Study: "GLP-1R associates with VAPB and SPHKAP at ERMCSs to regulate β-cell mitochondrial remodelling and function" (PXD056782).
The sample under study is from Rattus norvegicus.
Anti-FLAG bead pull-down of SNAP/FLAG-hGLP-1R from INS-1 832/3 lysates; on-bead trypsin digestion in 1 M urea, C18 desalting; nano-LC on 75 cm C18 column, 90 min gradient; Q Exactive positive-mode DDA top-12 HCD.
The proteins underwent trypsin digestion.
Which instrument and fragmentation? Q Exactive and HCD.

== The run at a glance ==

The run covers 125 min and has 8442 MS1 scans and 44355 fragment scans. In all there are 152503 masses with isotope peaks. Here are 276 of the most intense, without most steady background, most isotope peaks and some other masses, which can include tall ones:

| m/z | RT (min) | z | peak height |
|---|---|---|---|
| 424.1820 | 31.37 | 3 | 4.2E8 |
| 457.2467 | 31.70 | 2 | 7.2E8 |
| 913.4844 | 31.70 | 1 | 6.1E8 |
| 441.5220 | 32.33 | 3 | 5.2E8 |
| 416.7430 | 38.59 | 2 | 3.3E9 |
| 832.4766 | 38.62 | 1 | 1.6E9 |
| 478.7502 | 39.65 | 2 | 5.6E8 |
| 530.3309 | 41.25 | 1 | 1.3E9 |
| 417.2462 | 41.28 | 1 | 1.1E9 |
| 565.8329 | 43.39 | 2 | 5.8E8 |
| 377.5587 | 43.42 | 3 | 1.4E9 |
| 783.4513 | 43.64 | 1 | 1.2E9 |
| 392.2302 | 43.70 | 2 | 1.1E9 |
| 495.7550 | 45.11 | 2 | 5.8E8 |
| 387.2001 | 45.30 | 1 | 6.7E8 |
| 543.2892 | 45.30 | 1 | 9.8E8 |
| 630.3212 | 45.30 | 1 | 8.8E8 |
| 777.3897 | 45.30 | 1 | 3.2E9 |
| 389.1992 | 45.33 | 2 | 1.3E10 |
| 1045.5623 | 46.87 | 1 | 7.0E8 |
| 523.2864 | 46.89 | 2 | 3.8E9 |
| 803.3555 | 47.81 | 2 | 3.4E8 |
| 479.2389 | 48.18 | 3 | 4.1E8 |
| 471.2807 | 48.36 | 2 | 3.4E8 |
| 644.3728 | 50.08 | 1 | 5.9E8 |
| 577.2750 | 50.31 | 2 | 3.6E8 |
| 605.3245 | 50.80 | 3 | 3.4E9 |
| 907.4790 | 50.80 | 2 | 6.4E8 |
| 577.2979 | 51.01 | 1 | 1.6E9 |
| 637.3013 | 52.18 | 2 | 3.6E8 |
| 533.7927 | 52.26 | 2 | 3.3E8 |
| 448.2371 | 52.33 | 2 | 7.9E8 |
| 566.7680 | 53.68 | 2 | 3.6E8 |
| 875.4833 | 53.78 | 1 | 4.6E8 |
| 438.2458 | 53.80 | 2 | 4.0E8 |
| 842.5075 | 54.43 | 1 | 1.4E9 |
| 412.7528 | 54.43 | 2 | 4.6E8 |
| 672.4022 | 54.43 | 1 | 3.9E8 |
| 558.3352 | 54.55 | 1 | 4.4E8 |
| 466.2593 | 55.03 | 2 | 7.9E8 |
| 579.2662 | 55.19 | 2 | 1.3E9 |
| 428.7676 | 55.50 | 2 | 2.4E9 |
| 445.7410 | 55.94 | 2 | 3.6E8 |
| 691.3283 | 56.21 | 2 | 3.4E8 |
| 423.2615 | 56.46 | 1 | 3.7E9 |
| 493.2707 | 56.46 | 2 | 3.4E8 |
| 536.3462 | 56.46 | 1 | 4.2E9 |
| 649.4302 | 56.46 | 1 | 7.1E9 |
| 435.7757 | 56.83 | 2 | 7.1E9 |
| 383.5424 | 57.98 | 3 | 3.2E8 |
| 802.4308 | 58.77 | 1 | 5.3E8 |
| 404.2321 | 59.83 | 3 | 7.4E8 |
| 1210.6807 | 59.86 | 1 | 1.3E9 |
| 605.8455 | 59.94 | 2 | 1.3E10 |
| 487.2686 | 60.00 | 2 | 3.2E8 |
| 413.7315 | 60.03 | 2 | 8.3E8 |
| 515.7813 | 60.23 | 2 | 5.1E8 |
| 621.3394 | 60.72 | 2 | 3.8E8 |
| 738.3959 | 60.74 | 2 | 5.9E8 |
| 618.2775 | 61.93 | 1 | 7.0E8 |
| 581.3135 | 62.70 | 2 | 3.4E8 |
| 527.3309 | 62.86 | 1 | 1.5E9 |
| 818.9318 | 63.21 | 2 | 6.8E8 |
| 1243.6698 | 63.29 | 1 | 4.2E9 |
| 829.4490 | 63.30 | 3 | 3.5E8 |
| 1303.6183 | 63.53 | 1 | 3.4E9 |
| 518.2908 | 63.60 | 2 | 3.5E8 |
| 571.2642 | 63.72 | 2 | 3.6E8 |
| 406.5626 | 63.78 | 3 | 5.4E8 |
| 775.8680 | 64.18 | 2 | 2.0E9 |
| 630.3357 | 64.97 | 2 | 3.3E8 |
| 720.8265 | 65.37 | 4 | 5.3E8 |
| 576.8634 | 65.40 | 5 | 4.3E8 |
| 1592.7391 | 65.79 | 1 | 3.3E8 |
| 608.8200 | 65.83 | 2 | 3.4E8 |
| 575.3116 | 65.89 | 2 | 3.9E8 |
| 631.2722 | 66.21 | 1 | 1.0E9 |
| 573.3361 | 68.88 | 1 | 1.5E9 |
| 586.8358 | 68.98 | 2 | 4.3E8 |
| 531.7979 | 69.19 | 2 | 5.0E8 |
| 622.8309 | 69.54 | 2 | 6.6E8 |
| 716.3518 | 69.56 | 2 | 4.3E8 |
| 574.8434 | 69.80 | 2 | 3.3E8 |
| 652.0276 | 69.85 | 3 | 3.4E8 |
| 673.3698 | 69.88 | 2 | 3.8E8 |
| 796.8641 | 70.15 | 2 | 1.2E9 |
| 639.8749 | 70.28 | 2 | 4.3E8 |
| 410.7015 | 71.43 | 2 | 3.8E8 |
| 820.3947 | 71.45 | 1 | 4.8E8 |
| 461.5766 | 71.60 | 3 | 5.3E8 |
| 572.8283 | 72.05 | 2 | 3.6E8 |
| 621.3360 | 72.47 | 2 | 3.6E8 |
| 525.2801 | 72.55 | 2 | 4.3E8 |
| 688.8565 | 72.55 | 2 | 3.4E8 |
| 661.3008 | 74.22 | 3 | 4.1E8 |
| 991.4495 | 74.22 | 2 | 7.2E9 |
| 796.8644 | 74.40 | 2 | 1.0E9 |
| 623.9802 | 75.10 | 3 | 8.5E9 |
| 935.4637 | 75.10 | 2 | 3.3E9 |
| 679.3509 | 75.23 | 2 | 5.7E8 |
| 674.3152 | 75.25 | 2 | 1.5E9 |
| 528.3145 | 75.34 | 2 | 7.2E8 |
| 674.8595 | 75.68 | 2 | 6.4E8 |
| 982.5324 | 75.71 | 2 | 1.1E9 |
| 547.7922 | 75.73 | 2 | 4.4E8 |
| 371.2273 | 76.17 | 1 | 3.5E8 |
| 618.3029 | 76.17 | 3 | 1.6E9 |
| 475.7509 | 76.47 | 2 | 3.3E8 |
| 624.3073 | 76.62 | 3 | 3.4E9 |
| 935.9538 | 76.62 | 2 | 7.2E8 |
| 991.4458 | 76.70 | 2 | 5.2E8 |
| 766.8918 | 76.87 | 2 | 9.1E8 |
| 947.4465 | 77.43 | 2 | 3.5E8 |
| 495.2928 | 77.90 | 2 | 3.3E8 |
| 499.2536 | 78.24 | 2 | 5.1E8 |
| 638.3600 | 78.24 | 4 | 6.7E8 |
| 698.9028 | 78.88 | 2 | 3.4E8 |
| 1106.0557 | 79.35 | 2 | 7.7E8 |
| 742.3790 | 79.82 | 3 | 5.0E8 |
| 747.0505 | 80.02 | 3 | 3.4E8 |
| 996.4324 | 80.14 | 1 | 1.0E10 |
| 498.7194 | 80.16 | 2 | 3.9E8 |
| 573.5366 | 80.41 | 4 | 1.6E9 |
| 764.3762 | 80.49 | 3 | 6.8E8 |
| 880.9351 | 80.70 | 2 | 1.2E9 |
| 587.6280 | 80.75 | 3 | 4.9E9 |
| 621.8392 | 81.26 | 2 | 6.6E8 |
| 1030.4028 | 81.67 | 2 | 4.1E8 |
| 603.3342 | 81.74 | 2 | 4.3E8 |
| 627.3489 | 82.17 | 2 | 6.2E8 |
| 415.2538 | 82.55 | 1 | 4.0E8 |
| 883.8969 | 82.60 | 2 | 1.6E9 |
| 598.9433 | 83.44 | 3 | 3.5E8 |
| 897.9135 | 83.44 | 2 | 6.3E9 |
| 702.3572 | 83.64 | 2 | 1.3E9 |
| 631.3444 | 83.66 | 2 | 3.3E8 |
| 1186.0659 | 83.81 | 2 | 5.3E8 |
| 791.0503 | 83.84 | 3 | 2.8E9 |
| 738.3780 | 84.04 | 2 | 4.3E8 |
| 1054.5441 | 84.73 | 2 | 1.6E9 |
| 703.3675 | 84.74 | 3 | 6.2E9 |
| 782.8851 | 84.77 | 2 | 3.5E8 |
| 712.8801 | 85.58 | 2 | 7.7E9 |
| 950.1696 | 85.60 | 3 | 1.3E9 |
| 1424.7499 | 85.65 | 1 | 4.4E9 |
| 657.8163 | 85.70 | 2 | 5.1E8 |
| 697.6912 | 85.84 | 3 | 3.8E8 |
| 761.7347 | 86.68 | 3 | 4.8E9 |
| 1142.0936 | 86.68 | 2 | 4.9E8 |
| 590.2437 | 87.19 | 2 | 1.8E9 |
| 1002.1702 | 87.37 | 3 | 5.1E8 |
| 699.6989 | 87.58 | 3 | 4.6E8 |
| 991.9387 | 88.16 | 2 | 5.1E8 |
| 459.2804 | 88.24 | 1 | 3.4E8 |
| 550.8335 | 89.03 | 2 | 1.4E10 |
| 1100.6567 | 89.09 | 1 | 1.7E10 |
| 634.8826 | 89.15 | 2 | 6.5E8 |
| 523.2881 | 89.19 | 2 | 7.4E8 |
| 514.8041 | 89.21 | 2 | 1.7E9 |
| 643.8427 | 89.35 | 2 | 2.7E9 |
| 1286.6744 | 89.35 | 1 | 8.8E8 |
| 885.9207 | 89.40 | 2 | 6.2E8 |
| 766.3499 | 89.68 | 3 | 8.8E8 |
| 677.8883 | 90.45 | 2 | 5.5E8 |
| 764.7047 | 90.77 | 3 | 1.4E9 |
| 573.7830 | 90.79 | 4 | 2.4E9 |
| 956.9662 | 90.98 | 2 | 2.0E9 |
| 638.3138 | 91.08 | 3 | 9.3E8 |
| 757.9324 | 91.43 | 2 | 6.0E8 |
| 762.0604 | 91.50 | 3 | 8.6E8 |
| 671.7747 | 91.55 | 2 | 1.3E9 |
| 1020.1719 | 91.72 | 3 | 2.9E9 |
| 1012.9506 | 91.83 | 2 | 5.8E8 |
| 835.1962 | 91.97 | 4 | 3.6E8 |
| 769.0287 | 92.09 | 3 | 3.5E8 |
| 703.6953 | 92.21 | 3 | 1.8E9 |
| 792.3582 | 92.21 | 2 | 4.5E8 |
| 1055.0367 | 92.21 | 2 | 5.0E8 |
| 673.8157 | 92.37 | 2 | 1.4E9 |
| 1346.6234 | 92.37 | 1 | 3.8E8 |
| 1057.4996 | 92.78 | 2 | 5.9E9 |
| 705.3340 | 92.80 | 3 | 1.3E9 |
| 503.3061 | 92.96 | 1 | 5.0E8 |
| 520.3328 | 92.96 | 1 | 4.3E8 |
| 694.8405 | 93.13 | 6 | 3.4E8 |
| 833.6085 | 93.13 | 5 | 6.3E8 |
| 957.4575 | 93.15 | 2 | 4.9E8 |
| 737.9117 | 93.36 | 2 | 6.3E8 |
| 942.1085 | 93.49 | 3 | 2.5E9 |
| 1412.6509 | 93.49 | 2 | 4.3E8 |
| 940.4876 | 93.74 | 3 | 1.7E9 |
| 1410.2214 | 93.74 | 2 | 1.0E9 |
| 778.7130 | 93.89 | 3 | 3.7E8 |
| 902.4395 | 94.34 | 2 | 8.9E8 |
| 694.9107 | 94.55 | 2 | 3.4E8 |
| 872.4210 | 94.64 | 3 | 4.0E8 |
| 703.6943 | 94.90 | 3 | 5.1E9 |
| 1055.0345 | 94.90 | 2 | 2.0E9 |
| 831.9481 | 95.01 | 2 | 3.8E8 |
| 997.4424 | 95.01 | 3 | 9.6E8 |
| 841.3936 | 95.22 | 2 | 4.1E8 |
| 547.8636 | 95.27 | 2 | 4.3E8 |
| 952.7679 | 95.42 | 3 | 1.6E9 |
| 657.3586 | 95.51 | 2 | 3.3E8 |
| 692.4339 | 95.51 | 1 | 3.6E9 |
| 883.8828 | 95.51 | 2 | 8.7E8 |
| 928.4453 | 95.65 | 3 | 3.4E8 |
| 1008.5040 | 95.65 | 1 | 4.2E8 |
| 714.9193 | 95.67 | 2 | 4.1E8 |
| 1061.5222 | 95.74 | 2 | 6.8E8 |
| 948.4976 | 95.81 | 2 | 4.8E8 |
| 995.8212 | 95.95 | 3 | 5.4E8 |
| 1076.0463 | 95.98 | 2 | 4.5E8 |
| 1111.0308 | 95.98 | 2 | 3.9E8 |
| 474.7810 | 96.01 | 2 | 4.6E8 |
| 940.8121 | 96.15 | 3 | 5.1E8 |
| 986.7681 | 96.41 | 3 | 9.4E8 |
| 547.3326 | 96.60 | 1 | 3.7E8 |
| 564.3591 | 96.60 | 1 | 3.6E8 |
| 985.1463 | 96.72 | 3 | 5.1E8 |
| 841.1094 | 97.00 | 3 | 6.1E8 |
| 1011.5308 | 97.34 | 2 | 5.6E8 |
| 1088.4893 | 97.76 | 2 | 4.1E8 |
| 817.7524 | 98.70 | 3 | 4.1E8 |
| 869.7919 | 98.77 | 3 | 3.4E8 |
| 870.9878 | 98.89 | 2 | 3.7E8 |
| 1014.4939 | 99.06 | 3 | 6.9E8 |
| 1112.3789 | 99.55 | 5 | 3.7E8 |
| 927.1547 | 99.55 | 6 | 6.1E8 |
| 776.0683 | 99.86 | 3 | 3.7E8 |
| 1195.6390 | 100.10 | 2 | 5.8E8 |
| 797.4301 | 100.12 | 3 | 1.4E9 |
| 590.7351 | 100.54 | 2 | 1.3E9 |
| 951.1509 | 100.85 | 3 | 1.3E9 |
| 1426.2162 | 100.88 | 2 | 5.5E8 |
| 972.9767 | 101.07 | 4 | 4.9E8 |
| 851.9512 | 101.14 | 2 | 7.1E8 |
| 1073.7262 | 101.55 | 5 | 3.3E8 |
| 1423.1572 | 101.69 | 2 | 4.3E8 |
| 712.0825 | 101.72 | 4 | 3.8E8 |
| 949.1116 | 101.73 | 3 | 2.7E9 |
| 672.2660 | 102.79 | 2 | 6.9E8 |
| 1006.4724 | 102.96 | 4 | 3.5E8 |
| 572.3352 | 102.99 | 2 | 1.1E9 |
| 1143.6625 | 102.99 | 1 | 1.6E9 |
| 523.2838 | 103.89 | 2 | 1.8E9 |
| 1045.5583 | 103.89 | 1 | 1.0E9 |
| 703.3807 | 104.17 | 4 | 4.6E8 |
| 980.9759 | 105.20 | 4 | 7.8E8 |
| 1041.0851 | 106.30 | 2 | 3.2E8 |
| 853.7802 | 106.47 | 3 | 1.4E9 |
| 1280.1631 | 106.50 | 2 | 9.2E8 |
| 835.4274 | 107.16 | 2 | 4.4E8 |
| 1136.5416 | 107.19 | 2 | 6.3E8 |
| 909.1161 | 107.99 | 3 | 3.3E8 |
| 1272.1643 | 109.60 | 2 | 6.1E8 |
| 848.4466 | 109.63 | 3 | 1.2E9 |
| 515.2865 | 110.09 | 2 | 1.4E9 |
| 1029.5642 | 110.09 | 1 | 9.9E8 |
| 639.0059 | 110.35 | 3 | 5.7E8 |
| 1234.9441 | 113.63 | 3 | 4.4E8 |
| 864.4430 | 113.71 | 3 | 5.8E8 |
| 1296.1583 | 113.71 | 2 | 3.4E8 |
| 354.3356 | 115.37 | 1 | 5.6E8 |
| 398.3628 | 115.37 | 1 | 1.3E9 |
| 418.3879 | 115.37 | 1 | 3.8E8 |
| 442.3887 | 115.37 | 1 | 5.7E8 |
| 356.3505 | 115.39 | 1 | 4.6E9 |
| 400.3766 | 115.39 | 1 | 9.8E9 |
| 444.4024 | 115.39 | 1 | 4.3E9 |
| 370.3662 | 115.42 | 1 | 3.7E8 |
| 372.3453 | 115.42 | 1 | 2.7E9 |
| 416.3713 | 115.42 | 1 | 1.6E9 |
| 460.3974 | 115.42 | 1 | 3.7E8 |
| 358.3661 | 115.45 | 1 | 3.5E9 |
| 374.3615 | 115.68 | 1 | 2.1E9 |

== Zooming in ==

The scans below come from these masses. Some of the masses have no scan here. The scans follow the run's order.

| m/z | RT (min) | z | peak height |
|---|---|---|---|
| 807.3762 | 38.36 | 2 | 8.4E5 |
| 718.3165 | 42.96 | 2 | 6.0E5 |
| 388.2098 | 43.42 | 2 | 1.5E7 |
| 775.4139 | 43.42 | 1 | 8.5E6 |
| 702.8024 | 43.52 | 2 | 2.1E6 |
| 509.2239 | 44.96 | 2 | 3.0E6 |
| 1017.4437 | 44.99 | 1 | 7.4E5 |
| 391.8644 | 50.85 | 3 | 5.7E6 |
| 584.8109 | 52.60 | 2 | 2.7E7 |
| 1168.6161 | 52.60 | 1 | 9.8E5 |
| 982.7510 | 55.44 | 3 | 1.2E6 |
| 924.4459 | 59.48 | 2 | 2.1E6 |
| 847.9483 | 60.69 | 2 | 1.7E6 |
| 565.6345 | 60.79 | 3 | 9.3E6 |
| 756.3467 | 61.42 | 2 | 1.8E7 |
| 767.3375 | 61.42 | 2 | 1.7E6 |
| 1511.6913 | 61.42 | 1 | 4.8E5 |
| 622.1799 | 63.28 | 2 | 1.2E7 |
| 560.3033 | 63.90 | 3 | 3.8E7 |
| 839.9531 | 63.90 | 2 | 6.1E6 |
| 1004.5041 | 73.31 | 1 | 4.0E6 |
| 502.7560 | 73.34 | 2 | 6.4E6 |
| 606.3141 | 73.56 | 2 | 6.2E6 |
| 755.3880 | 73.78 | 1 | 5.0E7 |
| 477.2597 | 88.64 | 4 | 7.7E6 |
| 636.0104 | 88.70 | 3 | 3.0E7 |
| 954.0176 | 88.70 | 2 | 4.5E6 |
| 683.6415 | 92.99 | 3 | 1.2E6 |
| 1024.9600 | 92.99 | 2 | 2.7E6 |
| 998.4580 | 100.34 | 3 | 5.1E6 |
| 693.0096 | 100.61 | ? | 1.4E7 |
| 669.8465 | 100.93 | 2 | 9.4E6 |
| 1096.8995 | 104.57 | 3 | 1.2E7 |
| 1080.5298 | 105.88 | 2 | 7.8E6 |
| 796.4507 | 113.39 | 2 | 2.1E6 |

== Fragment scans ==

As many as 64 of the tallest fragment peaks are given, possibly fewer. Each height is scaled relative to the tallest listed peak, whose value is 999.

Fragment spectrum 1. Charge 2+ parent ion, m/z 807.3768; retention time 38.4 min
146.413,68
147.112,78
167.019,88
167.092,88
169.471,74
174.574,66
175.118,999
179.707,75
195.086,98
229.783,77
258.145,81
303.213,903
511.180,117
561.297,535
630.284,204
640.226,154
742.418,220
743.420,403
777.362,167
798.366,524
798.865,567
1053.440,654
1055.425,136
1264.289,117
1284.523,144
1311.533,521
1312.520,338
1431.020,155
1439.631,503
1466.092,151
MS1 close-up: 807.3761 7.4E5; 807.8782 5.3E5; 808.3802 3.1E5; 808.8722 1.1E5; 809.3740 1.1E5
ID: VMEEEGLKDEEKR, carrying a sodium ion in place of a proton (+21.982 Da) at an undetermined site, speculative
Fragment ions: [(175.118, "y1+"), (303.213, "y2+"), (1053.440, "b9+"), (798.865, "precursor-NH3++"), (561.297, "y4+"), (798.366, "precursor-H2O++"), (1311.533, "b11+"), (1439.631, "b12+"), (640.226, "b5+"), (511.180, "b4+"), (258.145, "int EK")]

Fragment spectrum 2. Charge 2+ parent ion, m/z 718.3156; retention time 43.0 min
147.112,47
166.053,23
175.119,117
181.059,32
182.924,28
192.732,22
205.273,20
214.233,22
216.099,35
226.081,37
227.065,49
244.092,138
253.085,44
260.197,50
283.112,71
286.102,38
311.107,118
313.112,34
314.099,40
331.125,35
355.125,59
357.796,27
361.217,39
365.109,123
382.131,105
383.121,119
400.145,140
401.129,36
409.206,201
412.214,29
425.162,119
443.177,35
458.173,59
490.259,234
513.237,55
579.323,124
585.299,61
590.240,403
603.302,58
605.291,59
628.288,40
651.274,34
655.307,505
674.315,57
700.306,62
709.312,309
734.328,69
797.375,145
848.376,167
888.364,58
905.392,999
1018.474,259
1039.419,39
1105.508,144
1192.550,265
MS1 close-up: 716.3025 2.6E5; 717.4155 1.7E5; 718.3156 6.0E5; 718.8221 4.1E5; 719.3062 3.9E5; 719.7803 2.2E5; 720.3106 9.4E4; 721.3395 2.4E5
ID: QDSSIGNEDESVR, firm
Fragment ions: [(905.392, "y8+"), (709.312, "precursor-H2O++"), (1192.550, "y11+"), (1018.474, "y9+"), (490.259, "y4+"), (848.376, "y7+"), (1105.508, "y10+"), (400.145, "b4-H2O+"), (244.092, "b2+"), (175.119, "y1+"), (734.328, "y6+"), (605.291, "y5+"), (888.364, "y8-NH3+"), (513.237, "b5-H2O+"), (227.065, "b2-NH3+"), (314.099, "b3-NH3+"), (361.217, "y3+"), (226.081, "b2-H2O+"), (401.129, "b4-NH3+"), (216.099, "a2+"), (331.125, "b3+"), (313.112, "b3-H2O+")]

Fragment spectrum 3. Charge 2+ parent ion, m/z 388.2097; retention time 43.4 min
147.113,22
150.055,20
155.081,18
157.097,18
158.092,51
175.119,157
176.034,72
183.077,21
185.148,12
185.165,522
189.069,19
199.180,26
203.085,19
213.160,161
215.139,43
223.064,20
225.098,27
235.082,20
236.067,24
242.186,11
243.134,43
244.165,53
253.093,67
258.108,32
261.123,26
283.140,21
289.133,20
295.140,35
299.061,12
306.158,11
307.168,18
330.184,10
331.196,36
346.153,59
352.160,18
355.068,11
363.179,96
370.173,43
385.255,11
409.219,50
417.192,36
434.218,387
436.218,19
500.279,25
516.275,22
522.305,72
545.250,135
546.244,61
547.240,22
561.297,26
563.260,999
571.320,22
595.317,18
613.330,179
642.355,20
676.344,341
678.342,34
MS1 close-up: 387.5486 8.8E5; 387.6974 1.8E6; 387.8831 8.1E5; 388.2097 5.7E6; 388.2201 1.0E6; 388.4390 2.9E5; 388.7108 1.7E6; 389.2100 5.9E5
ID: VLEAGMR, firm
Fragment ions: [(563.260, "y5+"), (185.165, "a2+"), (434.218, "y4+"), (676.344, "y6+"), (213.160, "b2+"), (175.119, "y1+"), (545.250, "y5-H2O+"), (363.179, "y3+"), (346.153, "y3-NH3+"), (158.092, "y1-NH3+"), (215.139, "int LE-CO"), (243.134, "int LE"), (417.192, "y4-NH3+"), (258.108, "int EAG"), (289.133, "y2-NH3+"), (189.069, "int GM"), (306.158, "y2+")]

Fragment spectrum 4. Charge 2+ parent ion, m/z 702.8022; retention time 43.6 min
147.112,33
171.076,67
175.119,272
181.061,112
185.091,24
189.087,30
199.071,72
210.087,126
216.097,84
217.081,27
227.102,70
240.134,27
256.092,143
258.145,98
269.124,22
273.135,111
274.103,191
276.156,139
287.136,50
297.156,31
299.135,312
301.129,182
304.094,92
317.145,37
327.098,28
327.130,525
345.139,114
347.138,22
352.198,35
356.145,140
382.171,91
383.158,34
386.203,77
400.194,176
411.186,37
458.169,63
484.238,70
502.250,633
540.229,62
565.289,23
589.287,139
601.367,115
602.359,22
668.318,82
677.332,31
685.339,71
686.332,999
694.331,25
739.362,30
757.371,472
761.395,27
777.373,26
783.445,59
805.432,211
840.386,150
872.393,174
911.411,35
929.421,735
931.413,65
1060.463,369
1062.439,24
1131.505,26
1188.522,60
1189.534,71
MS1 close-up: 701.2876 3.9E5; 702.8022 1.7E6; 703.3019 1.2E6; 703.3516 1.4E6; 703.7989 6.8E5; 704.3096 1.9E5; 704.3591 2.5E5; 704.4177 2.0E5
ID: ESGAMGDAPSPEEK, firm
Fragment ions: [(686.332, "y6+"), (929.421, "y9+"), (502.250, "y4+"), (327.130, "b4-H2O+"), (757.371, "y7+"), (1060.463, "y10+"), (274.103, "b3+"), (872.393, "y8+"), (256.092, "b3-H2O+"), (356.145, "int PEE"), (589.287, "y5+"), (276.156, "y2+"), (345.139, "b4+"), (258.145, "y2-H2O+"), (304.094, "int MGD"), (216.097, "int SGA"), (668.318, "y6-H2O+"), (199.071, "b2-H2O+"), (1189.534, "y12+ isotope"), (484.238, "y4-H2O+"), (227.102, "int PE"), (458.169, "b5-H2O+"), (540.229, "int PSPEE"), (1188.522, "y12+"), (317.145, "a4+"), (411.186, "int PSPE"), (911.411, "y9-H2O+"), (147.112, "y1+"), (189.087, "a2+"), (739.362, "y7-H2O+"), (217.081, "b2+"), (1131.505, "y11+"), (185.091, "int PS"), (347.138, "int SGAM")]

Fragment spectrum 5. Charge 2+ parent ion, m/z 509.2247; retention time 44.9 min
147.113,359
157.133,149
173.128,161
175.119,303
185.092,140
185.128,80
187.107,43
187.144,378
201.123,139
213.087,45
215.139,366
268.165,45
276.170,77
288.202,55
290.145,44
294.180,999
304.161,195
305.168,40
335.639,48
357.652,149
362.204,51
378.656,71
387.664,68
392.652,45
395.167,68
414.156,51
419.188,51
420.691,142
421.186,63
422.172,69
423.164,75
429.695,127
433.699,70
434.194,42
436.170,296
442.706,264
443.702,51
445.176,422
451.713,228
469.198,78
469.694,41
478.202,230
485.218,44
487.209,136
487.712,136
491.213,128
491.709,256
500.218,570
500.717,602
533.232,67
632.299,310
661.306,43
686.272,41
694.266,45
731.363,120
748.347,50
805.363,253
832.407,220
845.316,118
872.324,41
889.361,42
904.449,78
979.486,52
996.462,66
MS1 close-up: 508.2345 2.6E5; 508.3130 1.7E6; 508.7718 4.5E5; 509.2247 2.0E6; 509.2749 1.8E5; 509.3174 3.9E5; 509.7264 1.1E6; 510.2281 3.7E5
ID: DPGSEIEDR, good
Fragment ions: [(500.717, "precursor-NH3++"), (500.218, "precursor-H2O++"), (175.119, "y1+"), (442.706, "y8-H2O++"), (805.363, "y7+"), (451.713, "y8++"), (185.092, "a2+"), (419.188, "y3+"), (748.347, "y6+"), (213.087, "b2+"), (290.145, "y2+")]

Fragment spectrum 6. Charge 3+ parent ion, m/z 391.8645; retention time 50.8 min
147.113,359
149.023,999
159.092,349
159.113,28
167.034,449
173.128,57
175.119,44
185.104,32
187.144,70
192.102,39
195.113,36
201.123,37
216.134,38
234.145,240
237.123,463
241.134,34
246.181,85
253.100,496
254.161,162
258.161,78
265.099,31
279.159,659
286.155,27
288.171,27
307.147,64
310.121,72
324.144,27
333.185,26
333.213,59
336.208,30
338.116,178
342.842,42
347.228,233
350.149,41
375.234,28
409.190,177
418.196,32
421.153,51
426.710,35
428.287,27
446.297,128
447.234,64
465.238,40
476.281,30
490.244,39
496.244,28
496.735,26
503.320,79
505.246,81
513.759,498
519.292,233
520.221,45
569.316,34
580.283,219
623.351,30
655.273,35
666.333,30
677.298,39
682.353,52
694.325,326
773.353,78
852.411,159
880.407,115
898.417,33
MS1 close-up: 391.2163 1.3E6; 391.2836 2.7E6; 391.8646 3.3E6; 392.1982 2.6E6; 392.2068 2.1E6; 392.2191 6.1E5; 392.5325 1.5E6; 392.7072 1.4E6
ID: FPRPNDNWK, good
Fragment ions: [(513.759, "y8++"), (147.113, "y1+"), (159.092, "immonium W"), (505.246, "y8-NH3++"), (773.353, "y6+"), (447.234, "y3+"), (342.842, "y8+++"), (465.238, "y7++"), (241.134, "b4-NH3++")]

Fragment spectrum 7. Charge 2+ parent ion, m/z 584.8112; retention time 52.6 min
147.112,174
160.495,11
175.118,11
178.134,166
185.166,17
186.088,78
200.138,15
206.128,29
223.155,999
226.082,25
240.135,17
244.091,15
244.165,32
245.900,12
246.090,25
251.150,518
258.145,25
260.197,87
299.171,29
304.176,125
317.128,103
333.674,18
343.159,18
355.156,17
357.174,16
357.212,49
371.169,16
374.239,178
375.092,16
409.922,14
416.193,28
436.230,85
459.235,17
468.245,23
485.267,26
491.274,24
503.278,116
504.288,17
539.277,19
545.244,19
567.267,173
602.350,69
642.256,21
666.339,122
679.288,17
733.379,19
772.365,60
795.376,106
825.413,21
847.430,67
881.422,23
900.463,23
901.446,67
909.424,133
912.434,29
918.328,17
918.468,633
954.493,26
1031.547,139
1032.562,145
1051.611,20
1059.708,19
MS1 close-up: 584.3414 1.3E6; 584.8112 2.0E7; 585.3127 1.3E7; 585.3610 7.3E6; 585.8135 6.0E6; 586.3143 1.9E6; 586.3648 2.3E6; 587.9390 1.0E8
ID: HIANMVENLK, firm
Fragment ions: [(223.155, "a2+"), (918.468, "y8+"), (251.150, "b2+"), (374.239, "y3+"), (147.112, "y1+"), (567.267, "b5+"), (1031.547, "y9+"), (909.424, "b8+"), (304.176, "b3-H2O+"), (666.339, "b6+"), (503.278, "y4+"), (795.376, "b7+"), (317.128, "int ANM"), (260.197, "y2+"), (436.230, "b4+"), (186.088, "int AN"), (602.350, "y5+"), (847.430, "y7+"), (901.446, "y8-NH3+"), (357.212, "y3-NH3+"), (299.171, "int IAN"), (416.193, "int ANMV"), (485.267, "y4-H2O+"), (246.090, "int NM"), (226.082, "int EN-H2O"), (900.463, "y8-H2O+"), (881.422, "a8+"), (539.277, "a5+"), (733.379, "y6+"), (333.674, "b6++"), (343.159, "int VEN"), (357.174, "int ENL"), (244.091, "int EN")]

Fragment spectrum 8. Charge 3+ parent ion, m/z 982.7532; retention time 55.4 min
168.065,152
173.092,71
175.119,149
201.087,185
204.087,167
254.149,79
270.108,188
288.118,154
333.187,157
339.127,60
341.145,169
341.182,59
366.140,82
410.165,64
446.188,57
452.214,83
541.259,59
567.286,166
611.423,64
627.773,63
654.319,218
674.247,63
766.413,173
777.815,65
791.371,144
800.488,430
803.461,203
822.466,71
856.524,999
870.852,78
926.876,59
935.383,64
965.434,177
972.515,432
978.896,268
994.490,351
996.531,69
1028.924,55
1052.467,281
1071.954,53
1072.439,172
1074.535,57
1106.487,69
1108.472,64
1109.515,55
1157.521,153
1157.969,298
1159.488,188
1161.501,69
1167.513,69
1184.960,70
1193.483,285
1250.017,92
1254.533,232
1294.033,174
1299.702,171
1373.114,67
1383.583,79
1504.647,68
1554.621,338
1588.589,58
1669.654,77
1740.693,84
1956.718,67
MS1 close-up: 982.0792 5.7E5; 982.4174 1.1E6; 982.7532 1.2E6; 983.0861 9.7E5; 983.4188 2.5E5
ID: AESASLAGDSVSEADGNESDSSSHSSFSAR isolated at M+2, firm
Fragment ions: [(1554.621, "y15+"), (1157.969, "y23++"), (1193.483, "y24++"), (1052.467, "y10+"), (978.896, "y19++"), (1254.533, "y12+"), (654.319, "y6+"), (270.108, "b3-H2O+"), (201.087, "b2+"), (965.434, "y9+"), (341.145, "b4-H2O+"), (567.286, "y5+"), (333.187, "y3+"), (288.118, "b3+"), (175.119, "y1+"), (791.371, "y7+"), (1250.017, "y25++"), (1740.693, "y17+"), (1383.583, "y13+"), (870.852, "y17++"), (1669.654, "y16+"), (173.092, "a2+"), (1184.960, "y24-NH3++"), (1167.513, "y11+"), (777.815, "y15++"), (935.383, "y18++"), (627.773, "y12++"), (926.876, "y18-NH3++"), (541.259, "b6-H2O+"), (446.188, "b5+"), (1071.954, "y21++")]

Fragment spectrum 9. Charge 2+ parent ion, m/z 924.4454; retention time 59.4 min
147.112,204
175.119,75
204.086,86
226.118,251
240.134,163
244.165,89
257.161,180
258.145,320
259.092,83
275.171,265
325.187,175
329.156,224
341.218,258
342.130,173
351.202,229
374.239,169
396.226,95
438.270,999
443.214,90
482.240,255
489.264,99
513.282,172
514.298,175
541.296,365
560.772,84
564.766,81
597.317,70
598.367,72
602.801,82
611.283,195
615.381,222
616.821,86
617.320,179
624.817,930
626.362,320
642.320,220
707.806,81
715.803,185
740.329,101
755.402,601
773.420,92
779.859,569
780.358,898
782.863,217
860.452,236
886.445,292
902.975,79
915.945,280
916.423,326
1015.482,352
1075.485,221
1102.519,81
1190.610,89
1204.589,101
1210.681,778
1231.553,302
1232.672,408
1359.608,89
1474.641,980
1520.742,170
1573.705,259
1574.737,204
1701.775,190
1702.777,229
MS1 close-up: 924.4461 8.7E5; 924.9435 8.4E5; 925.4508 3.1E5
ID: RGDALIEMESEQDVQK, firm
Fragment ions: [(1474.641, "b13+"), (755.402, "b7+"), (1015.482, "b9+"), (258.145, "y2-NH3+"), (626.362, "b6+"), (1231.553, "b11+"), (886.445, "b8+"), (275.171, "y2+"), (1573.705, "b14+"), (1702.777, "b15+ isotope"), (329.156, "b3+"), (1075.485, "y9-H2O+"), (147.112, "y1+"), (1701.775, "b15+"), (257.161, "y2-H2O+"), (617.320, "y5+"), (513.282, "b5+"), (374.239, "y3+"), (489.264, "y4+"), (1359.608, "b12+"), (1102.519, "b10+"), (598.367, "a6+")]

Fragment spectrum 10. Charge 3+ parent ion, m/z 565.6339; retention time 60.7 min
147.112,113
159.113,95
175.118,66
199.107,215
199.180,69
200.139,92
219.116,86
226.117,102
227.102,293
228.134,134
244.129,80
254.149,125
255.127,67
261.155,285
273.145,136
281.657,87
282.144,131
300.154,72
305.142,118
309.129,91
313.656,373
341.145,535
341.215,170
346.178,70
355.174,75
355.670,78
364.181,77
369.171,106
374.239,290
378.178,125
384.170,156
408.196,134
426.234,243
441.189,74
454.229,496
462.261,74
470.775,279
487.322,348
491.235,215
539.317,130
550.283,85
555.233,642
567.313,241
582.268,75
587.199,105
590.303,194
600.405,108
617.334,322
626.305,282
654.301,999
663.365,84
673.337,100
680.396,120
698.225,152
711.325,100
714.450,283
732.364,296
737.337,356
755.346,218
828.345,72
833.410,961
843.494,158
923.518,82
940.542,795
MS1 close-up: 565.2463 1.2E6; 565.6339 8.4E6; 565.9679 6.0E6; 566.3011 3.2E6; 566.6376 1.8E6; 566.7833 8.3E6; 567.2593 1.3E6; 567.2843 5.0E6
ID: M(+15.99)VHGNVTPENIILNK, firm
Fragment ions: [(654.301, "b6+"), (940.542, "y8+"), (555.233, "b5+"), (341.145, "int PEN"), (454.229, "int PENI"), (737.337, "b7-H2O+"), (487.322, "y4+"), (227.102, "int PE"), (374.239, "y3+"), (261.155, "y2+"), (714.450, "y6+"), (626.305, "a6+"), (470.775, "y8++"), (567.313, "int PENII"), (755.346, "b7+"), (491.235, "b5-CH4SO+"), (199.107, "int TP"), (590.303, "b6-CH4SO+"), (341.215, "int NII"), (843.494, "y7+"), (384.170, "b3+"), (228.134, "int NI"), (408.196, "int VHGN"), (378.178, "b7++"), (680.396, "int PENIIL"), (147.112, "y1+"), (600.405, "y5+"), (369.171, "b7-H2O++"), (200.139, "int NI-CO"), (309.129, "int HGN"), (219.116, "a2+"), (923.518, "y8-NH3+"), (244.129, "y2-NH3+"), (441.189, "b4+"), (462.261, "y8-NH3++")]

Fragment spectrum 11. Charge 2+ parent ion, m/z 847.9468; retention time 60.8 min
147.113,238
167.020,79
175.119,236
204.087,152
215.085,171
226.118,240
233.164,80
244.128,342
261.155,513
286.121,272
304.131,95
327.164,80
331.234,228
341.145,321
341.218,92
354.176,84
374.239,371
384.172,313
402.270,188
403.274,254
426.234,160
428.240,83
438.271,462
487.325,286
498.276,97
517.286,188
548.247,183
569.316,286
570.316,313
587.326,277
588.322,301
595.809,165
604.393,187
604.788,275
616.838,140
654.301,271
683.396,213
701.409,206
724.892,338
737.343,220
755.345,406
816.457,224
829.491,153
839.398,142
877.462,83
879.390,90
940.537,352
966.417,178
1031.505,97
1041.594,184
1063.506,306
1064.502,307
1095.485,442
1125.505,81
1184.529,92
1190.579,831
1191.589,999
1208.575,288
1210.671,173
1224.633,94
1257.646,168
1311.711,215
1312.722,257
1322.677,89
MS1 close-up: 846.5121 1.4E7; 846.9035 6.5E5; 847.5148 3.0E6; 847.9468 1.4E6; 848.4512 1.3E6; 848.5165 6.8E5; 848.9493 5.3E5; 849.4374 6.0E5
Same neutral mass as scan 10, in a different charge state and at about the same time. The peaks in common include that scan's b3+, b6+, b7+, y1+, y2+, y3+, y4+ and y8+.
ID: M(+15.99)VHGNVTPENIILNK, firm
Fragment ions: [(261.155, "y2+"), (1095.485, "b10+"), (755.345, "b7+"), (374.239, "y3+"), (940.537, "y8+"), (244.128, "y2-NH3+"), (724.892, "y13++"), (341.145, "int PEN"), (384.172, "b3+"), (1208.575, "b11+"), (487.325, "y4+"), (604.788, "b11++"), (654.301, "b6+"), (1312.722, "y12+ isotope"), (147.113, "y1+"), (737.343, "b7-H2O+"), (1311.711, "y12+"), (1041.594, "y9+"), (548.247, "b10++"), (341.218, "int NII")]

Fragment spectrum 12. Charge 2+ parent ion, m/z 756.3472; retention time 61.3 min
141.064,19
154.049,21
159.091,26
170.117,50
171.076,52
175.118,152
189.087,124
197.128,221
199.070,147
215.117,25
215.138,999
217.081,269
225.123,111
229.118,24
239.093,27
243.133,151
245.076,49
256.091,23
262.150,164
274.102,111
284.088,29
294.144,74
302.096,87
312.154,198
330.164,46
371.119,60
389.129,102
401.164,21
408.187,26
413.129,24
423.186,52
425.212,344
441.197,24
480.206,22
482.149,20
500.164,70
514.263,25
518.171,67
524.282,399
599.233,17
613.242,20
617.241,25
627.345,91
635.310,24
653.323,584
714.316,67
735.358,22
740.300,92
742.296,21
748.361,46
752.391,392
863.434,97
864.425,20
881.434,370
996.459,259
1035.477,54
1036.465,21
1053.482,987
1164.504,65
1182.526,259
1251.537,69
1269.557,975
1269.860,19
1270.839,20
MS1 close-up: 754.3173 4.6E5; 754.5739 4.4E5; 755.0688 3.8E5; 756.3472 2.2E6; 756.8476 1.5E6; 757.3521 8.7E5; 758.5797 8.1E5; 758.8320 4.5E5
ID: EISEGDEVEVYSR, firm
Fragment ions: [(215.138, "a2+"), (1053.482, "y9+"), (1269.557, "y11+"), (653.323, "y5+"), (524.282, "y4+"), (752.391, "y6+"), (881.434, "y7+"), (425.212, "y3+"), (217.081, "int SE"), (1182.526, "y10+"), (996.459, "y8+"), (312.154, "b3-H2O+"), (262.150, "y2+"), (175.118, "y1+"), (243.133, "b2+"), (199.070, "int SE-H2O"), (189.087, "int SE-CO"), (225.123, "b2-H2O+"), (274.102, "int SEG"), (389.129, "int SEGD"), (302.096, "int EGD"), (1251.537, "y11-H2O+"), (1164.504, "y10-H2O+"), (1035.477, "y9-H2O+"), (245.076, "int DE"), (330.164, "b3+"), (284.088, "int EGD-H2O"), (408.187, "y3-NH3+"), (229.118, "int EV"), (441.197, "b4-H2O+"), (635.310, "y5-H2O+"), (256.091, "int SEG-H2O"), (735.358, "y6-NH3+"), (401.164, "int GDEV"), (613.242, "b6-H2O+")]

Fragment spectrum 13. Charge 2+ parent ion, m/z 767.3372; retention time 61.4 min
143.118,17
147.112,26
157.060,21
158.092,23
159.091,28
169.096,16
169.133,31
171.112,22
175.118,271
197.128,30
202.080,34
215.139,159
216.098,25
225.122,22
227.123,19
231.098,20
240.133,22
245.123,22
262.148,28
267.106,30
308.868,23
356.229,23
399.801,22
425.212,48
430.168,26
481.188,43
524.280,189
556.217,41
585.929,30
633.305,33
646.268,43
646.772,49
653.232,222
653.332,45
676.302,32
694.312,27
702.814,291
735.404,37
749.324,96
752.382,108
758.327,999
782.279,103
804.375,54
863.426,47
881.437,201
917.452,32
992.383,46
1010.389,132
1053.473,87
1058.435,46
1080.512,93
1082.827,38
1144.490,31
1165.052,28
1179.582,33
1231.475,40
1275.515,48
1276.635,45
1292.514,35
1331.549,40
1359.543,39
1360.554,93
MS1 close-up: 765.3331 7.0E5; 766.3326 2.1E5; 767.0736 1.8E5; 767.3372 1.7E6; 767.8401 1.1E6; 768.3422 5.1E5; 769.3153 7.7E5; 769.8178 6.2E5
ID: no reliable match

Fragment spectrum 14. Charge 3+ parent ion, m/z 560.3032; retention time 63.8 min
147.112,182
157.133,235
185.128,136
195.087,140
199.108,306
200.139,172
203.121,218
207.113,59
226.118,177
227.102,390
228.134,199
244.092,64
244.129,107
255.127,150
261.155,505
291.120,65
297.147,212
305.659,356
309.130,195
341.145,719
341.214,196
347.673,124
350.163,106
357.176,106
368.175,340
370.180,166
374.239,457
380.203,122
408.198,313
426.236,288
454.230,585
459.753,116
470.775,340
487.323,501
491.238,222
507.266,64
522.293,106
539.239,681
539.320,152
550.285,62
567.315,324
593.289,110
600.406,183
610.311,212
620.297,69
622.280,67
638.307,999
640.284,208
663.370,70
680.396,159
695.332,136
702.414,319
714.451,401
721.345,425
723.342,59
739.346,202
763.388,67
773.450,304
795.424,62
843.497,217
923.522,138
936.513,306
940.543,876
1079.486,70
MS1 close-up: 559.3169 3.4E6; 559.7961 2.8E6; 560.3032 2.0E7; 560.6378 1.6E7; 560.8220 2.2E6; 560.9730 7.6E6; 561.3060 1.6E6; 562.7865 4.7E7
Compared with scan 11, the neutral mass is about 15.99 Da lighter. Shared peaks include that scan's y1+, y2+, y3+, y4+ and y8+. Shifted by that mass: scan 11's b3+ to 368.175, b6+ to 638.307, b10+ to 1079.486.
ID: MVHGNVTPENIILNK, firm
Fragment ions: [(638.307, "b6+"), (940.543, "y8+"), (341.145, "int PEN"), (539.239, "b5+"), (454.230, "int PENI"), (261.155, "y2+"), (487.323, "y4+"), (374.239, "y3+"), (721.345, "b7-H2O+"), (714.451, "y6+"), (227.102, "int PE"), (470.775, "y8++"), (368.175, "b3+"), (567.315, "int PENII"), (408.198, "int VHGN"), (199.108, "int TP"), (203.121, "a2+"), (843.497, "y7+"), (610.311, "a6+"), (228.134, "int NI"), (309.130, "int HGN"), (600.406, "y5+"), (147.112, "y1+"), (200.139, "int NI-CO"), (370.180, "b7++"), (680.396, "int PENIIL"), (195.087, "int HG"), (923.522, "y8-NH3+"), (244.129, "y2-NH3+"), (350.163, "b3-H2O+"), (357.176, "int ENI"), (1079.486, "b10+"), (620.297, "b6-H2O+"), (244.092, "int EN")]

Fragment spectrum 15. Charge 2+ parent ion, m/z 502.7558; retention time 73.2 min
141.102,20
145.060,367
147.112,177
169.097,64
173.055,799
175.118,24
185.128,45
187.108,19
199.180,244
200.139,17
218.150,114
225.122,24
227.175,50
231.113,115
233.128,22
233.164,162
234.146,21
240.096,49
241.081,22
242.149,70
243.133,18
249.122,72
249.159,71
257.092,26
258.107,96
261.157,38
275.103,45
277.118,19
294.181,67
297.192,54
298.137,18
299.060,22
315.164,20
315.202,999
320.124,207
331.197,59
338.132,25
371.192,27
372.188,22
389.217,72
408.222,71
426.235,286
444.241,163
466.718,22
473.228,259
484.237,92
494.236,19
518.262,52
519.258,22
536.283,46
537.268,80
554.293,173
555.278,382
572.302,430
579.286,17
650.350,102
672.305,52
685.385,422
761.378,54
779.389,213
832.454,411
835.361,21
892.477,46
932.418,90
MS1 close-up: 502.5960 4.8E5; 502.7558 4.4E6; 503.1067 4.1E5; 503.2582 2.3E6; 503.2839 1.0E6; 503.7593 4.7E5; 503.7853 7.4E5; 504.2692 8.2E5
ID: (+43.01)-EFIQEPAK, good
Fragment ions: [(315.202, "y3+"), (173.055, "b1+"), (572.302, "y5+"), (685.385, "y6+"), (832.454, "y7+"), (555.278, "y5-NH3+"), (145.060, "a1+"), (426.235, "y4-H2O+"), (320.124, "b2+"), (147.112, "y1+"), (554.293, "y5-H2O+"), (444.241, "y4+"), (233.164, "int FI-CO"), (218.150, "y2+"), (258.107, "int QE"), (389.217, "int FIQ"), (242.149, "int IQ"), (169.097, "int PA"), (297.192, "y3-H2O+"), (518.262, "int FIQE"), (240.096, "int QE-H2O"), (261.157, "int FI"), (371.192, "int IQE"), (141.102, "int PA-CO"), (298.137, "int EPA"), (200.139, "y2-H2O+")]

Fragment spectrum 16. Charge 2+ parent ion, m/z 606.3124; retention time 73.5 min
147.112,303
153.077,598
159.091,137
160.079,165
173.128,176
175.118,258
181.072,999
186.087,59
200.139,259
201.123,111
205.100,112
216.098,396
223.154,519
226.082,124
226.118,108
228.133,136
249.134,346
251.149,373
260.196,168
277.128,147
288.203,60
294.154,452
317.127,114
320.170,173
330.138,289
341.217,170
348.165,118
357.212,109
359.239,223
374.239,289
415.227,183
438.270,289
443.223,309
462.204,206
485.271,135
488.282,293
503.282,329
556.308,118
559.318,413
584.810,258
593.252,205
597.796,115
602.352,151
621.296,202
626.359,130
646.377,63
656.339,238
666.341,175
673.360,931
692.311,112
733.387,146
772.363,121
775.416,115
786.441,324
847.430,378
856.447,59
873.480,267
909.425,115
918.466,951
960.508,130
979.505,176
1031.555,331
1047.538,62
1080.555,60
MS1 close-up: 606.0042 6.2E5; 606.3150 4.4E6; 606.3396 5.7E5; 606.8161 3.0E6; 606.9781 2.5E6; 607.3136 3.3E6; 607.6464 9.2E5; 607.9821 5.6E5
Compared with scan 7, the neutral mass is about 43.00 Da heavier. The peaks in common include that scan's y2+, y3+, y4+, y5+, y6+, y7+, y8+ and y9+. Shifted by that mass: that scan's b2+ to 294.154.
ID: (+43.01)-HIANMVENLK, good
Fragment ions: [(181.072, "b1+"), (918.466, "y8+"), (153.077, "a1+"), (294.154, "b2+"), (847.430, "y7+"), (1031.555, "y9+"), (503.282, "y4+"), (147.112, "y1+"), (374.239, "y3+"), (462.204, "b4-NH3+"), (593.252, "b5-NH3+"), (260.196, "y2+"), (602.352, "y5+"), (733.387, "y6+"), (485.271, "y4-H2O+"), (597.796, "precursor-NH3++"), (317.127, "int ANM"), (692.311, "b6-NH3+"), (357.212, "y3-NH3+")]

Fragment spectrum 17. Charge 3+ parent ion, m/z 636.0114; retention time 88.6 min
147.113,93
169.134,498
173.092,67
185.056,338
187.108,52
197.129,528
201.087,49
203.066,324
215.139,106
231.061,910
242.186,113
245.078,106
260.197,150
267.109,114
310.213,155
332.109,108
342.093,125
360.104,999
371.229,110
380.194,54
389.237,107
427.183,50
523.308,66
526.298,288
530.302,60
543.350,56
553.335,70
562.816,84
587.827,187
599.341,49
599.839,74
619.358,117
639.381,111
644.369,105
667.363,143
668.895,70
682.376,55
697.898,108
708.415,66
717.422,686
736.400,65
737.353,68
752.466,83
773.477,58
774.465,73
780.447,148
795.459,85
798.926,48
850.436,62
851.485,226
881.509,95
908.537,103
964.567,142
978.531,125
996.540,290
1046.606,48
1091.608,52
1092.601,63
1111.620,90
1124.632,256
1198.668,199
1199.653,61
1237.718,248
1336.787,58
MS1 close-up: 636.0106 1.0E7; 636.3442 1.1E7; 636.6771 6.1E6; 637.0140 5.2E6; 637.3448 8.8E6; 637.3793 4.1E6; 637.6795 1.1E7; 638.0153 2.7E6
ID: DDEIPVLKDELIHELK, firm
Fragment ions: [(360.104, "b3+"), (231.061, "b2+"), (717.422, "y12++"), (197.129, "int PV"), (169.134, "int PV-CO"), (203.066, "a2+"), (996.540, "y8+"), (526.298, "y4+"), (1124.632, "y9+"), (1237.718, "y10+"), (310.213, "int IPV"), (260.197, "y2+"), (342.093, "b3-H2O+"), (978.531, "y8-H2O+"), (619.358, "y10++"), (267.109, "int HE"), (242.186, "y2-H2O+"), (639.381, "y5+"), (371.229, "y3-H2O+"), (332.109, "a3+"), (389.237, "y3+"), (245.078, "int DE"), (881.509, "y7+"), (147.113, "y1+"), (562.816, "y9++"), (752.466, "y6+"), (553.335, "int PVLKD"), (668.895, "y11++"), (708.415, "y12-H2O++"), (1336.787, "y11+"), (682.376, "int PVLKDE"), (380.194, "int IHE")]

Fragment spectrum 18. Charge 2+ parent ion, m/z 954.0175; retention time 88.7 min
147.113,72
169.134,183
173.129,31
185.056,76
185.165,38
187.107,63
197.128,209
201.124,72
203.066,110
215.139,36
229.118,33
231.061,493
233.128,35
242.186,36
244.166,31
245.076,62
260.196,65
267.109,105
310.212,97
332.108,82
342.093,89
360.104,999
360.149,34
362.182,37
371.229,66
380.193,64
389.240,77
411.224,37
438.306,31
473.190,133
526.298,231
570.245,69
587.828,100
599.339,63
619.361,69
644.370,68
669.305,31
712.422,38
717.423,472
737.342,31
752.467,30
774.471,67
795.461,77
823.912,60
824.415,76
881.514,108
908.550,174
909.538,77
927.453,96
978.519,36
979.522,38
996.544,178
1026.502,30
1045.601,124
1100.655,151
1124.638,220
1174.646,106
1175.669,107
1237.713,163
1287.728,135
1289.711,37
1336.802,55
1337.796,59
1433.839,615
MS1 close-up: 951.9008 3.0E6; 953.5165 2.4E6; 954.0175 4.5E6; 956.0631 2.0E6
ID: DDEIPVLKDELIHELK isolated at M+1, firm
Fragment ions: [(360.104, "b3+"), (1433.839, "y12+"), (231.061, "b2+"), (717.423, "y12++"), (526.298, "y4+"), (1124.638, "y9+"), (197.128, "int PV"), (169.134, "int PV-CO"), (996.544, "y8+"), (1237.713, "y10+"), (473.190, "b4+"), (203.066, "a2+"), (881.514, "y7+"), (267.109, "int HE"), (310.212, "int IPV"), (342.093, "b3-H2O+"), (332.108, "a3+"), (389.240, "y3+"), (824.415, "b14++ isotope"), (147.113, "y1+"), (619.361, "y10++"), (570.245, "b5+"), (371.229, "y3-H2O+"), (260.196, "y2+"), (380.193, "int IHE"), (245.076, "int DE"), (823.912, "b14++"), (1337.796, "y11+ isotope"), (1336.802, "y11+"), (979.522, "y8-NH3+"), (362.182, "int IHE-H2O"), (978.519, "y8-H2O+"), (242.186, "y2-H2O+"), (438.306, "int PVLK"), (669.305, "b6+"), (752.467, "y6+")]

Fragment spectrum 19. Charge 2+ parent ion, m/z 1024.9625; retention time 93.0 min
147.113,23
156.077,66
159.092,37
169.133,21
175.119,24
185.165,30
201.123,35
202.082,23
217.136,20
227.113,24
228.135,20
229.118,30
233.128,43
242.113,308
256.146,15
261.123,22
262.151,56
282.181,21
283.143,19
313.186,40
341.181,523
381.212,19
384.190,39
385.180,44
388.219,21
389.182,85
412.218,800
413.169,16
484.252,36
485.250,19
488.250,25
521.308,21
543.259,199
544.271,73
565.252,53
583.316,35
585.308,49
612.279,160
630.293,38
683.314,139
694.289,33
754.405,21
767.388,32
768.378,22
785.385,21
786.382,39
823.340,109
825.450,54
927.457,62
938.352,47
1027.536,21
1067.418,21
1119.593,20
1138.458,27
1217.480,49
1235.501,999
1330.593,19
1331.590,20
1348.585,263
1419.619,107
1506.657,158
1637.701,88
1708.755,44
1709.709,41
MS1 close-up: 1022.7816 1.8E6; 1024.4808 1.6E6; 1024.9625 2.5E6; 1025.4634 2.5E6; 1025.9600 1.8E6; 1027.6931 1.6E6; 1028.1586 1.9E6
ID: (+42.01)-AQVAMSALPAEDEESSESR, firm
Fragment ions: [(1235.501, "y11+"), (412.218, "b4+"), (341.181, "b3+"), (242.113, "b2+"), (1348.585, "y12+"), (543.259, "b5+"), (612.279, "b6-H2O+"), (1506.657, "y14+"), (683.314, "b7-H2O+"), (823.340, "y7+"), (1419.619, "y13+"), (1637.701, "y15+"), (389.182, "int VAMS"), (262.151, "y2+"), (565.252, "y5+"), (1217.480, "y11-H2O+"), (1708.755, "y16+"), (313.186, "a3+"), (630.293, "b6+"), (694.289, "y6+"), (1138.458, "y10+"), (175.119, "y1+"), (1067.418, "y9+"), (282.181, "int ALP"), (1331.590, "y12-H2O+ isotope"), (228.135, "int QV"), (1330.593, "y12-H2O+"), (413.169, "int PAED")]

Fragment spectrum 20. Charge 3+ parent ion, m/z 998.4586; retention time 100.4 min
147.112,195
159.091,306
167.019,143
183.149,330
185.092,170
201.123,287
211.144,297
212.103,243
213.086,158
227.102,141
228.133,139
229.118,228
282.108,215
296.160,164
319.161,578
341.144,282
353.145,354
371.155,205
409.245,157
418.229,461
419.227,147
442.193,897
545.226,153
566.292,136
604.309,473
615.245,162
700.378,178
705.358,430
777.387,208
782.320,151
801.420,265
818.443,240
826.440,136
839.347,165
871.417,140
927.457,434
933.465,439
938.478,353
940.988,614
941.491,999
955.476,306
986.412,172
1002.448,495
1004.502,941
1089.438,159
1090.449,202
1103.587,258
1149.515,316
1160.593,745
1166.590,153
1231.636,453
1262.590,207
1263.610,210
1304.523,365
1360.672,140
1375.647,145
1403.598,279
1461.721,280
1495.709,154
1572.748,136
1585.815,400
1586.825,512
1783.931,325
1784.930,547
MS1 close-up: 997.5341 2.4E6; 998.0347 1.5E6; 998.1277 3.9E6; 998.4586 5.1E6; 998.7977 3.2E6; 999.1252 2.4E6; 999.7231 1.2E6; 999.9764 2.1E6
ID: DPSAAPNEGFCSAGVQTEAGVADLTWVGDK isolated at M+1, firm
Fragment ions: [(1004.502, "y9+"), (442.193, "b5+"), (1160.593, "y11+"), (319.161, "y3+"), (604.309, "y5+"), (418.229, "y4+"), (1231.636, "y12+"), (933.465, "y8+"), (705.358, "y6+"), (1304.523, "b14+"), (353.145, "b4-H2O+"), (159.091, "immonium W"), (201.123, "int DL-CO"), (341.144, "int PNE"), (1461.721, "y14+"), (1403.598, "b15+"), (801.420, "y7-NH3+"), (212.103, "int PN"), (818.443, "y7+"), (229.118, "int DL"), (282.108, "b3-H2O+"), (371.155, "b4+"), (1090.449, "b11+ isotope"), (147.112, "y1+"), (986.412, "b10+"), (185.092, "a2+"), (839.347, "b9+"), (1089.438, "b11+"), (213.086, "b2+"), (782.320, "b8+"), (1360.672, "y13+"), (228.133, "int VQ"), (1572.748, "y15-NH3+")]

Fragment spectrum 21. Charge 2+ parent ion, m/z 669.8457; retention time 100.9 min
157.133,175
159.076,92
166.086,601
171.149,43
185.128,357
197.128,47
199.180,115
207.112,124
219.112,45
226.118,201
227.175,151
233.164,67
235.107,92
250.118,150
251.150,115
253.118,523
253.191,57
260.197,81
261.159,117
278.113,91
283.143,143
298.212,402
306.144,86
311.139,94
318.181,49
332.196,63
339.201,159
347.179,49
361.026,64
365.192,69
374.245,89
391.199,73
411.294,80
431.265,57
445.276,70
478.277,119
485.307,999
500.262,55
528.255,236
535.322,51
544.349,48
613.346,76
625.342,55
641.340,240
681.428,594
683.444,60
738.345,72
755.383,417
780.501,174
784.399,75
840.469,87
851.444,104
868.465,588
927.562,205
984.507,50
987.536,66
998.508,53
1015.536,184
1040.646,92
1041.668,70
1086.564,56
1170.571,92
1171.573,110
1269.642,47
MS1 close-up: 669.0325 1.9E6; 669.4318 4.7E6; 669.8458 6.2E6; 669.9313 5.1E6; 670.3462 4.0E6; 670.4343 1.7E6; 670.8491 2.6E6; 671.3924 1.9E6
ID: NYIHLNLFASF, firm
Fragment ions: [(166.086, "y1+"), (868.465, "b7+"), (253.118, "y2+"), (755.383, "b6+"), (641.340, "b5+"), (528.255, "b4+"), (1015.536, "b8+"), (250.118, "a2+"), (478.277, "int IHLN"), (851.444, "b7-NH3+"), (235.107, "y2-H2O+"), (278.113, "b2+"), (840.469, "a7+"), (306.144, "y3-H2O+"), (613.346, "a5+"), (391.199, "b3+"), (365.192, "int HLN"), (987.536, "a8+"), (332.196, "int LFA"), (1086.564, "b9+"), (500.262, "a4+"), (998.508, "b8-NH3+")]

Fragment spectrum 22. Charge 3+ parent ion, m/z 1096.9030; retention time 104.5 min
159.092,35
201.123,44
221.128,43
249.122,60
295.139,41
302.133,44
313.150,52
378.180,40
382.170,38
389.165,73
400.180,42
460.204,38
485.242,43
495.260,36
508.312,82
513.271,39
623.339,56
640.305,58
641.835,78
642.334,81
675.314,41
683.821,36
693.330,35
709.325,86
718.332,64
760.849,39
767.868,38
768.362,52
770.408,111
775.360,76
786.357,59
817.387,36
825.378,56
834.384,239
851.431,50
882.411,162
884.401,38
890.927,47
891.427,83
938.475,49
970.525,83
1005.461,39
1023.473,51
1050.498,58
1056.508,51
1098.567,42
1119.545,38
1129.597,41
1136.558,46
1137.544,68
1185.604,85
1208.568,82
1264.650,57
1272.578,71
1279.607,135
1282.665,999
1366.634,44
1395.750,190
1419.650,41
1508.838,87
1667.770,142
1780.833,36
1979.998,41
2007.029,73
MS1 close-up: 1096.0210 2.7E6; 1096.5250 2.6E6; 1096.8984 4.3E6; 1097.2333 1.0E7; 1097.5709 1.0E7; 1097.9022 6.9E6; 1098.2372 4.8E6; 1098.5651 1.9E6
ID: FTFSENRPASAASSVDILLPSQSIFDTFIK, firm
Fragment ions: [(1282.665, "y11+"), (834.384, "b16++"), (1395.750, "y12+"), (882.411, "b7+"), (1667.770, "b16+"), (1279.607, "b12+"), (770.408, "y6+"), (1508.838, "y13+"), (1185.604, "y10+"), (891.427, "b17++ isotope"), (970.525, "y8+"), (508.312, "y4+"), (1208.568, "b11+"), (642.334, "y11++ isotope"), (641.835, "y11++"), (2007.029, "b19+"), (389.165, "int SSVD"), (1137.544, "b10+"), (718.332, "b14-H2O++"), (249.122, "b2+"), (1050.498, "b9+"), (640.305, "b12++"), (1264.650, "y11-H2O+"), (623.339, "y5+"), (825.378, "b16-H2O++"), (313.150, "int PSQ"), (768.362, "b15-NH3++"), (938.475, "b18-H2O++"), (890.927, "b17++"), (302.133, "int SVD"), (201.123, "int SI"), (1366.634, "b13+"), (221.128, "a2+"), (400.180, "int PSQS"), (675.314, "b13-NH3++"), (295.139, "int PSQ-H2O"), (378.180, "b3-H2O+"), (767.868, "b15-H2O++"), (683.821, "b13++"), (1780.833, "b17+")]

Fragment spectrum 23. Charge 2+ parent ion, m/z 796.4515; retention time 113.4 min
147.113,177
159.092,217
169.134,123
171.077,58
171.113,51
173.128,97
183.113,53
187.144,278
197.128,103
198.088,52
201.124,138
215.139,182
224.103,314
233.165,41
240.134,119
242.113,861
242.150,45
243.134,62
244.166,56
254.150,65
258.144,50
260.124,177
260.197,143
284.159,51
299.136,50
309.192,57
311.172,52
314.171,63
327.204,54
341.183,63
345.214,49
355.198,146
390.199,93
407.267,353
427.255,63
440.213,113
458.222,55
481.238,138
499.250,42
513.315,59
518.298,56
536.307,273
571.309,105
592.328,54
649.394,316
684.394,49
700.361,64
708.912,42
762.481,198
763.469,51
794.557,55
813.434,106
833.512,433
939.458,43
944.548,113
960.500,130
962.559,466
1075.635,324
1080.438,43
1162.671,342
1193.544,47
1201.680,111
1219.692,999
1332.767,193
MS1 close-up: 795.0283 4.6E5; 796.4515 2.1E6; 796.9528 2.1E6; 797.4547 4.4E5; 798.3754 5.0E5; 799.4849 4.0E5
ID: ASTLGSLEALLEFLK, firm
Fragment ions: [(1219.692, "y11+"), (242.113, "b3-H2O+"), (962.559, "y8+"), (833.512, "y7+"), (407.267, "y3+"), (1162.671, "y10+"), (1075.635, "y9+"), (649.394, "y5+"), (187.144, "int TL-CO"), (536.307, "y4+"), (762.481, "y6+"), (1332.767, "y12+"), (215.139, "int TL"), (260.124, "b3+"), (147.113, "y1+"), (355.198, "b4-H2O+"), (260.197, "y2+"), (201.124, "int SL"), (240.134, "int LGS-H2O"), (944.548, "y8-H2O+"), (1201.680, "y11-H2O+"), (197.128, "int TL-H2O"), (173.128, "int SL-CO"), (390.199, "int LEF"), (314.171, "int LEA"), (427.255, "int LEAL"), (243.134, "int LE"), (518.298, "y4-H2O+"), (183.113, "int SL-H2O"), (171.113, "int LG"), (258.144, "int LGS"), (499.250, "b6-H2O+"), (708.912, "y13-NH3++")]

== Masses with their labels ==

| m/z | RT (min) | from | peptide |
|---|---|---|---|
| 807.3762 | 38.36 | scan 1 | VMEEEGLKDEEKR with a sodium ion in place of a proton (+21.982 Da); the site is not settled (only a guess) |
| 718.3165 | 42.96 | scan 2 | QDSSIGNEDESVR |
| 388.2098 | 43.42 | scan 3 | VLEAGMR |
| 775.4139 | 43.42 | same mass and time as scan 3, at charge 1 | VLEAGMR |
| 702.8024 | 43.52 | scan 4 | ESGAMGDAPSPEEK |
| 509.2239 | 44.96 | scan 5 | DPGSEIEDR |
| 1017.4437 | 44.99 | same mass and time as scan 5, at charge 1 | DPGSEIEDR |
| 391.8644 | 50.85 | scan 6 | FPRPNDNWK |
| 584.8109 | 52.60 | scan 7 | HIANMVENLK |
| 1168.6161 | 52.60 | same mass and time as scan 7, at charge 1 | HIANMVENLK |
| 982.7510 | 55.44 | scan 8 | AESASLAGDSVSEADGNESDSSSHSSFSAR isolated at M+2 |
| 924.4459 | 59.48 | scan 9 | RGDALIEMESEQDVQK |
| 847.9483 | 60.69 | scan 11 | M(+15.99)VHGNVTPENIILNK |
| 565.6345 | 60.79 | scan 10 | M(+15.99)VHGNVTPENIILNK |
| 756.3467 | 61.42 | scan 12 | EISEGDEVEVYSR |
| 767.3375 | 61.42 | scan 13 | unassigned |
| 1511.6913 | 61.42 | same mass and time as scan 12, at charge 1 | EISEGDEVEVYSR |
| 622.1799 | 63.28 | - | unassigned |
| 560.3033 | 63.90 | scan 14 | MVHGNVTPENIILNK |
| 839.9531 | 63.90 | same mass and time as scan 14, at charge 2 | MVHGNVTPENIILNK |
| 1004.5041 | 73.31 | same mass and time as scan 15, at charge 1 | (+43.01)-EFIQEPAK |
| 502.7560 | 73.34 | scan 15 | (+43.01)-EFIQEPAK |
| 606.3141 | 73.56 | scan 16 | (+43.01)-HIANMVENLK |
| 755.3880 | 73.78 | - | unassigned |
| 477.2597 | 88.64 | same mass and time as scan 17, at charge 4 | DDEIPVLKDELIHELK |
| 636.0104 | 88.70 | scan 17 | DDEIPVLKDELIHELK |
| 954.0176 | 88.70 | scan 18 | DDEIPVLKDELIHELK isolated at M+1 |
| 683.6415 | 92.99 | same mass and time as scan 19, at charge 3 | (+42.01)-AQVAMSALPAEDEESSESR |
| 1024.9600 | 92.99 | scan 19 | (+42.01)-AQVAMSALPAEDEESSESR |
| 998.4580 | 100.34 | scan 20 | DPSAAPNEGFCSAGVQTEAGVADLTWVGDK isolated at M+1 |
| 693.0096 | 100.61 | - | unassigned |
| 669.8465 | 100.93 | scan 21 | NYIHLNLFASF |
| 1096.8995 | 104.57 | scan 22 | FTFSENRPASAASSVDILLPSQSIFDTFIK |
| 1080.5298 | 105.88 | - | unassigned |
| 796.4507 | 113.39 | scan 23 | ASTLGSLEALLEFLK |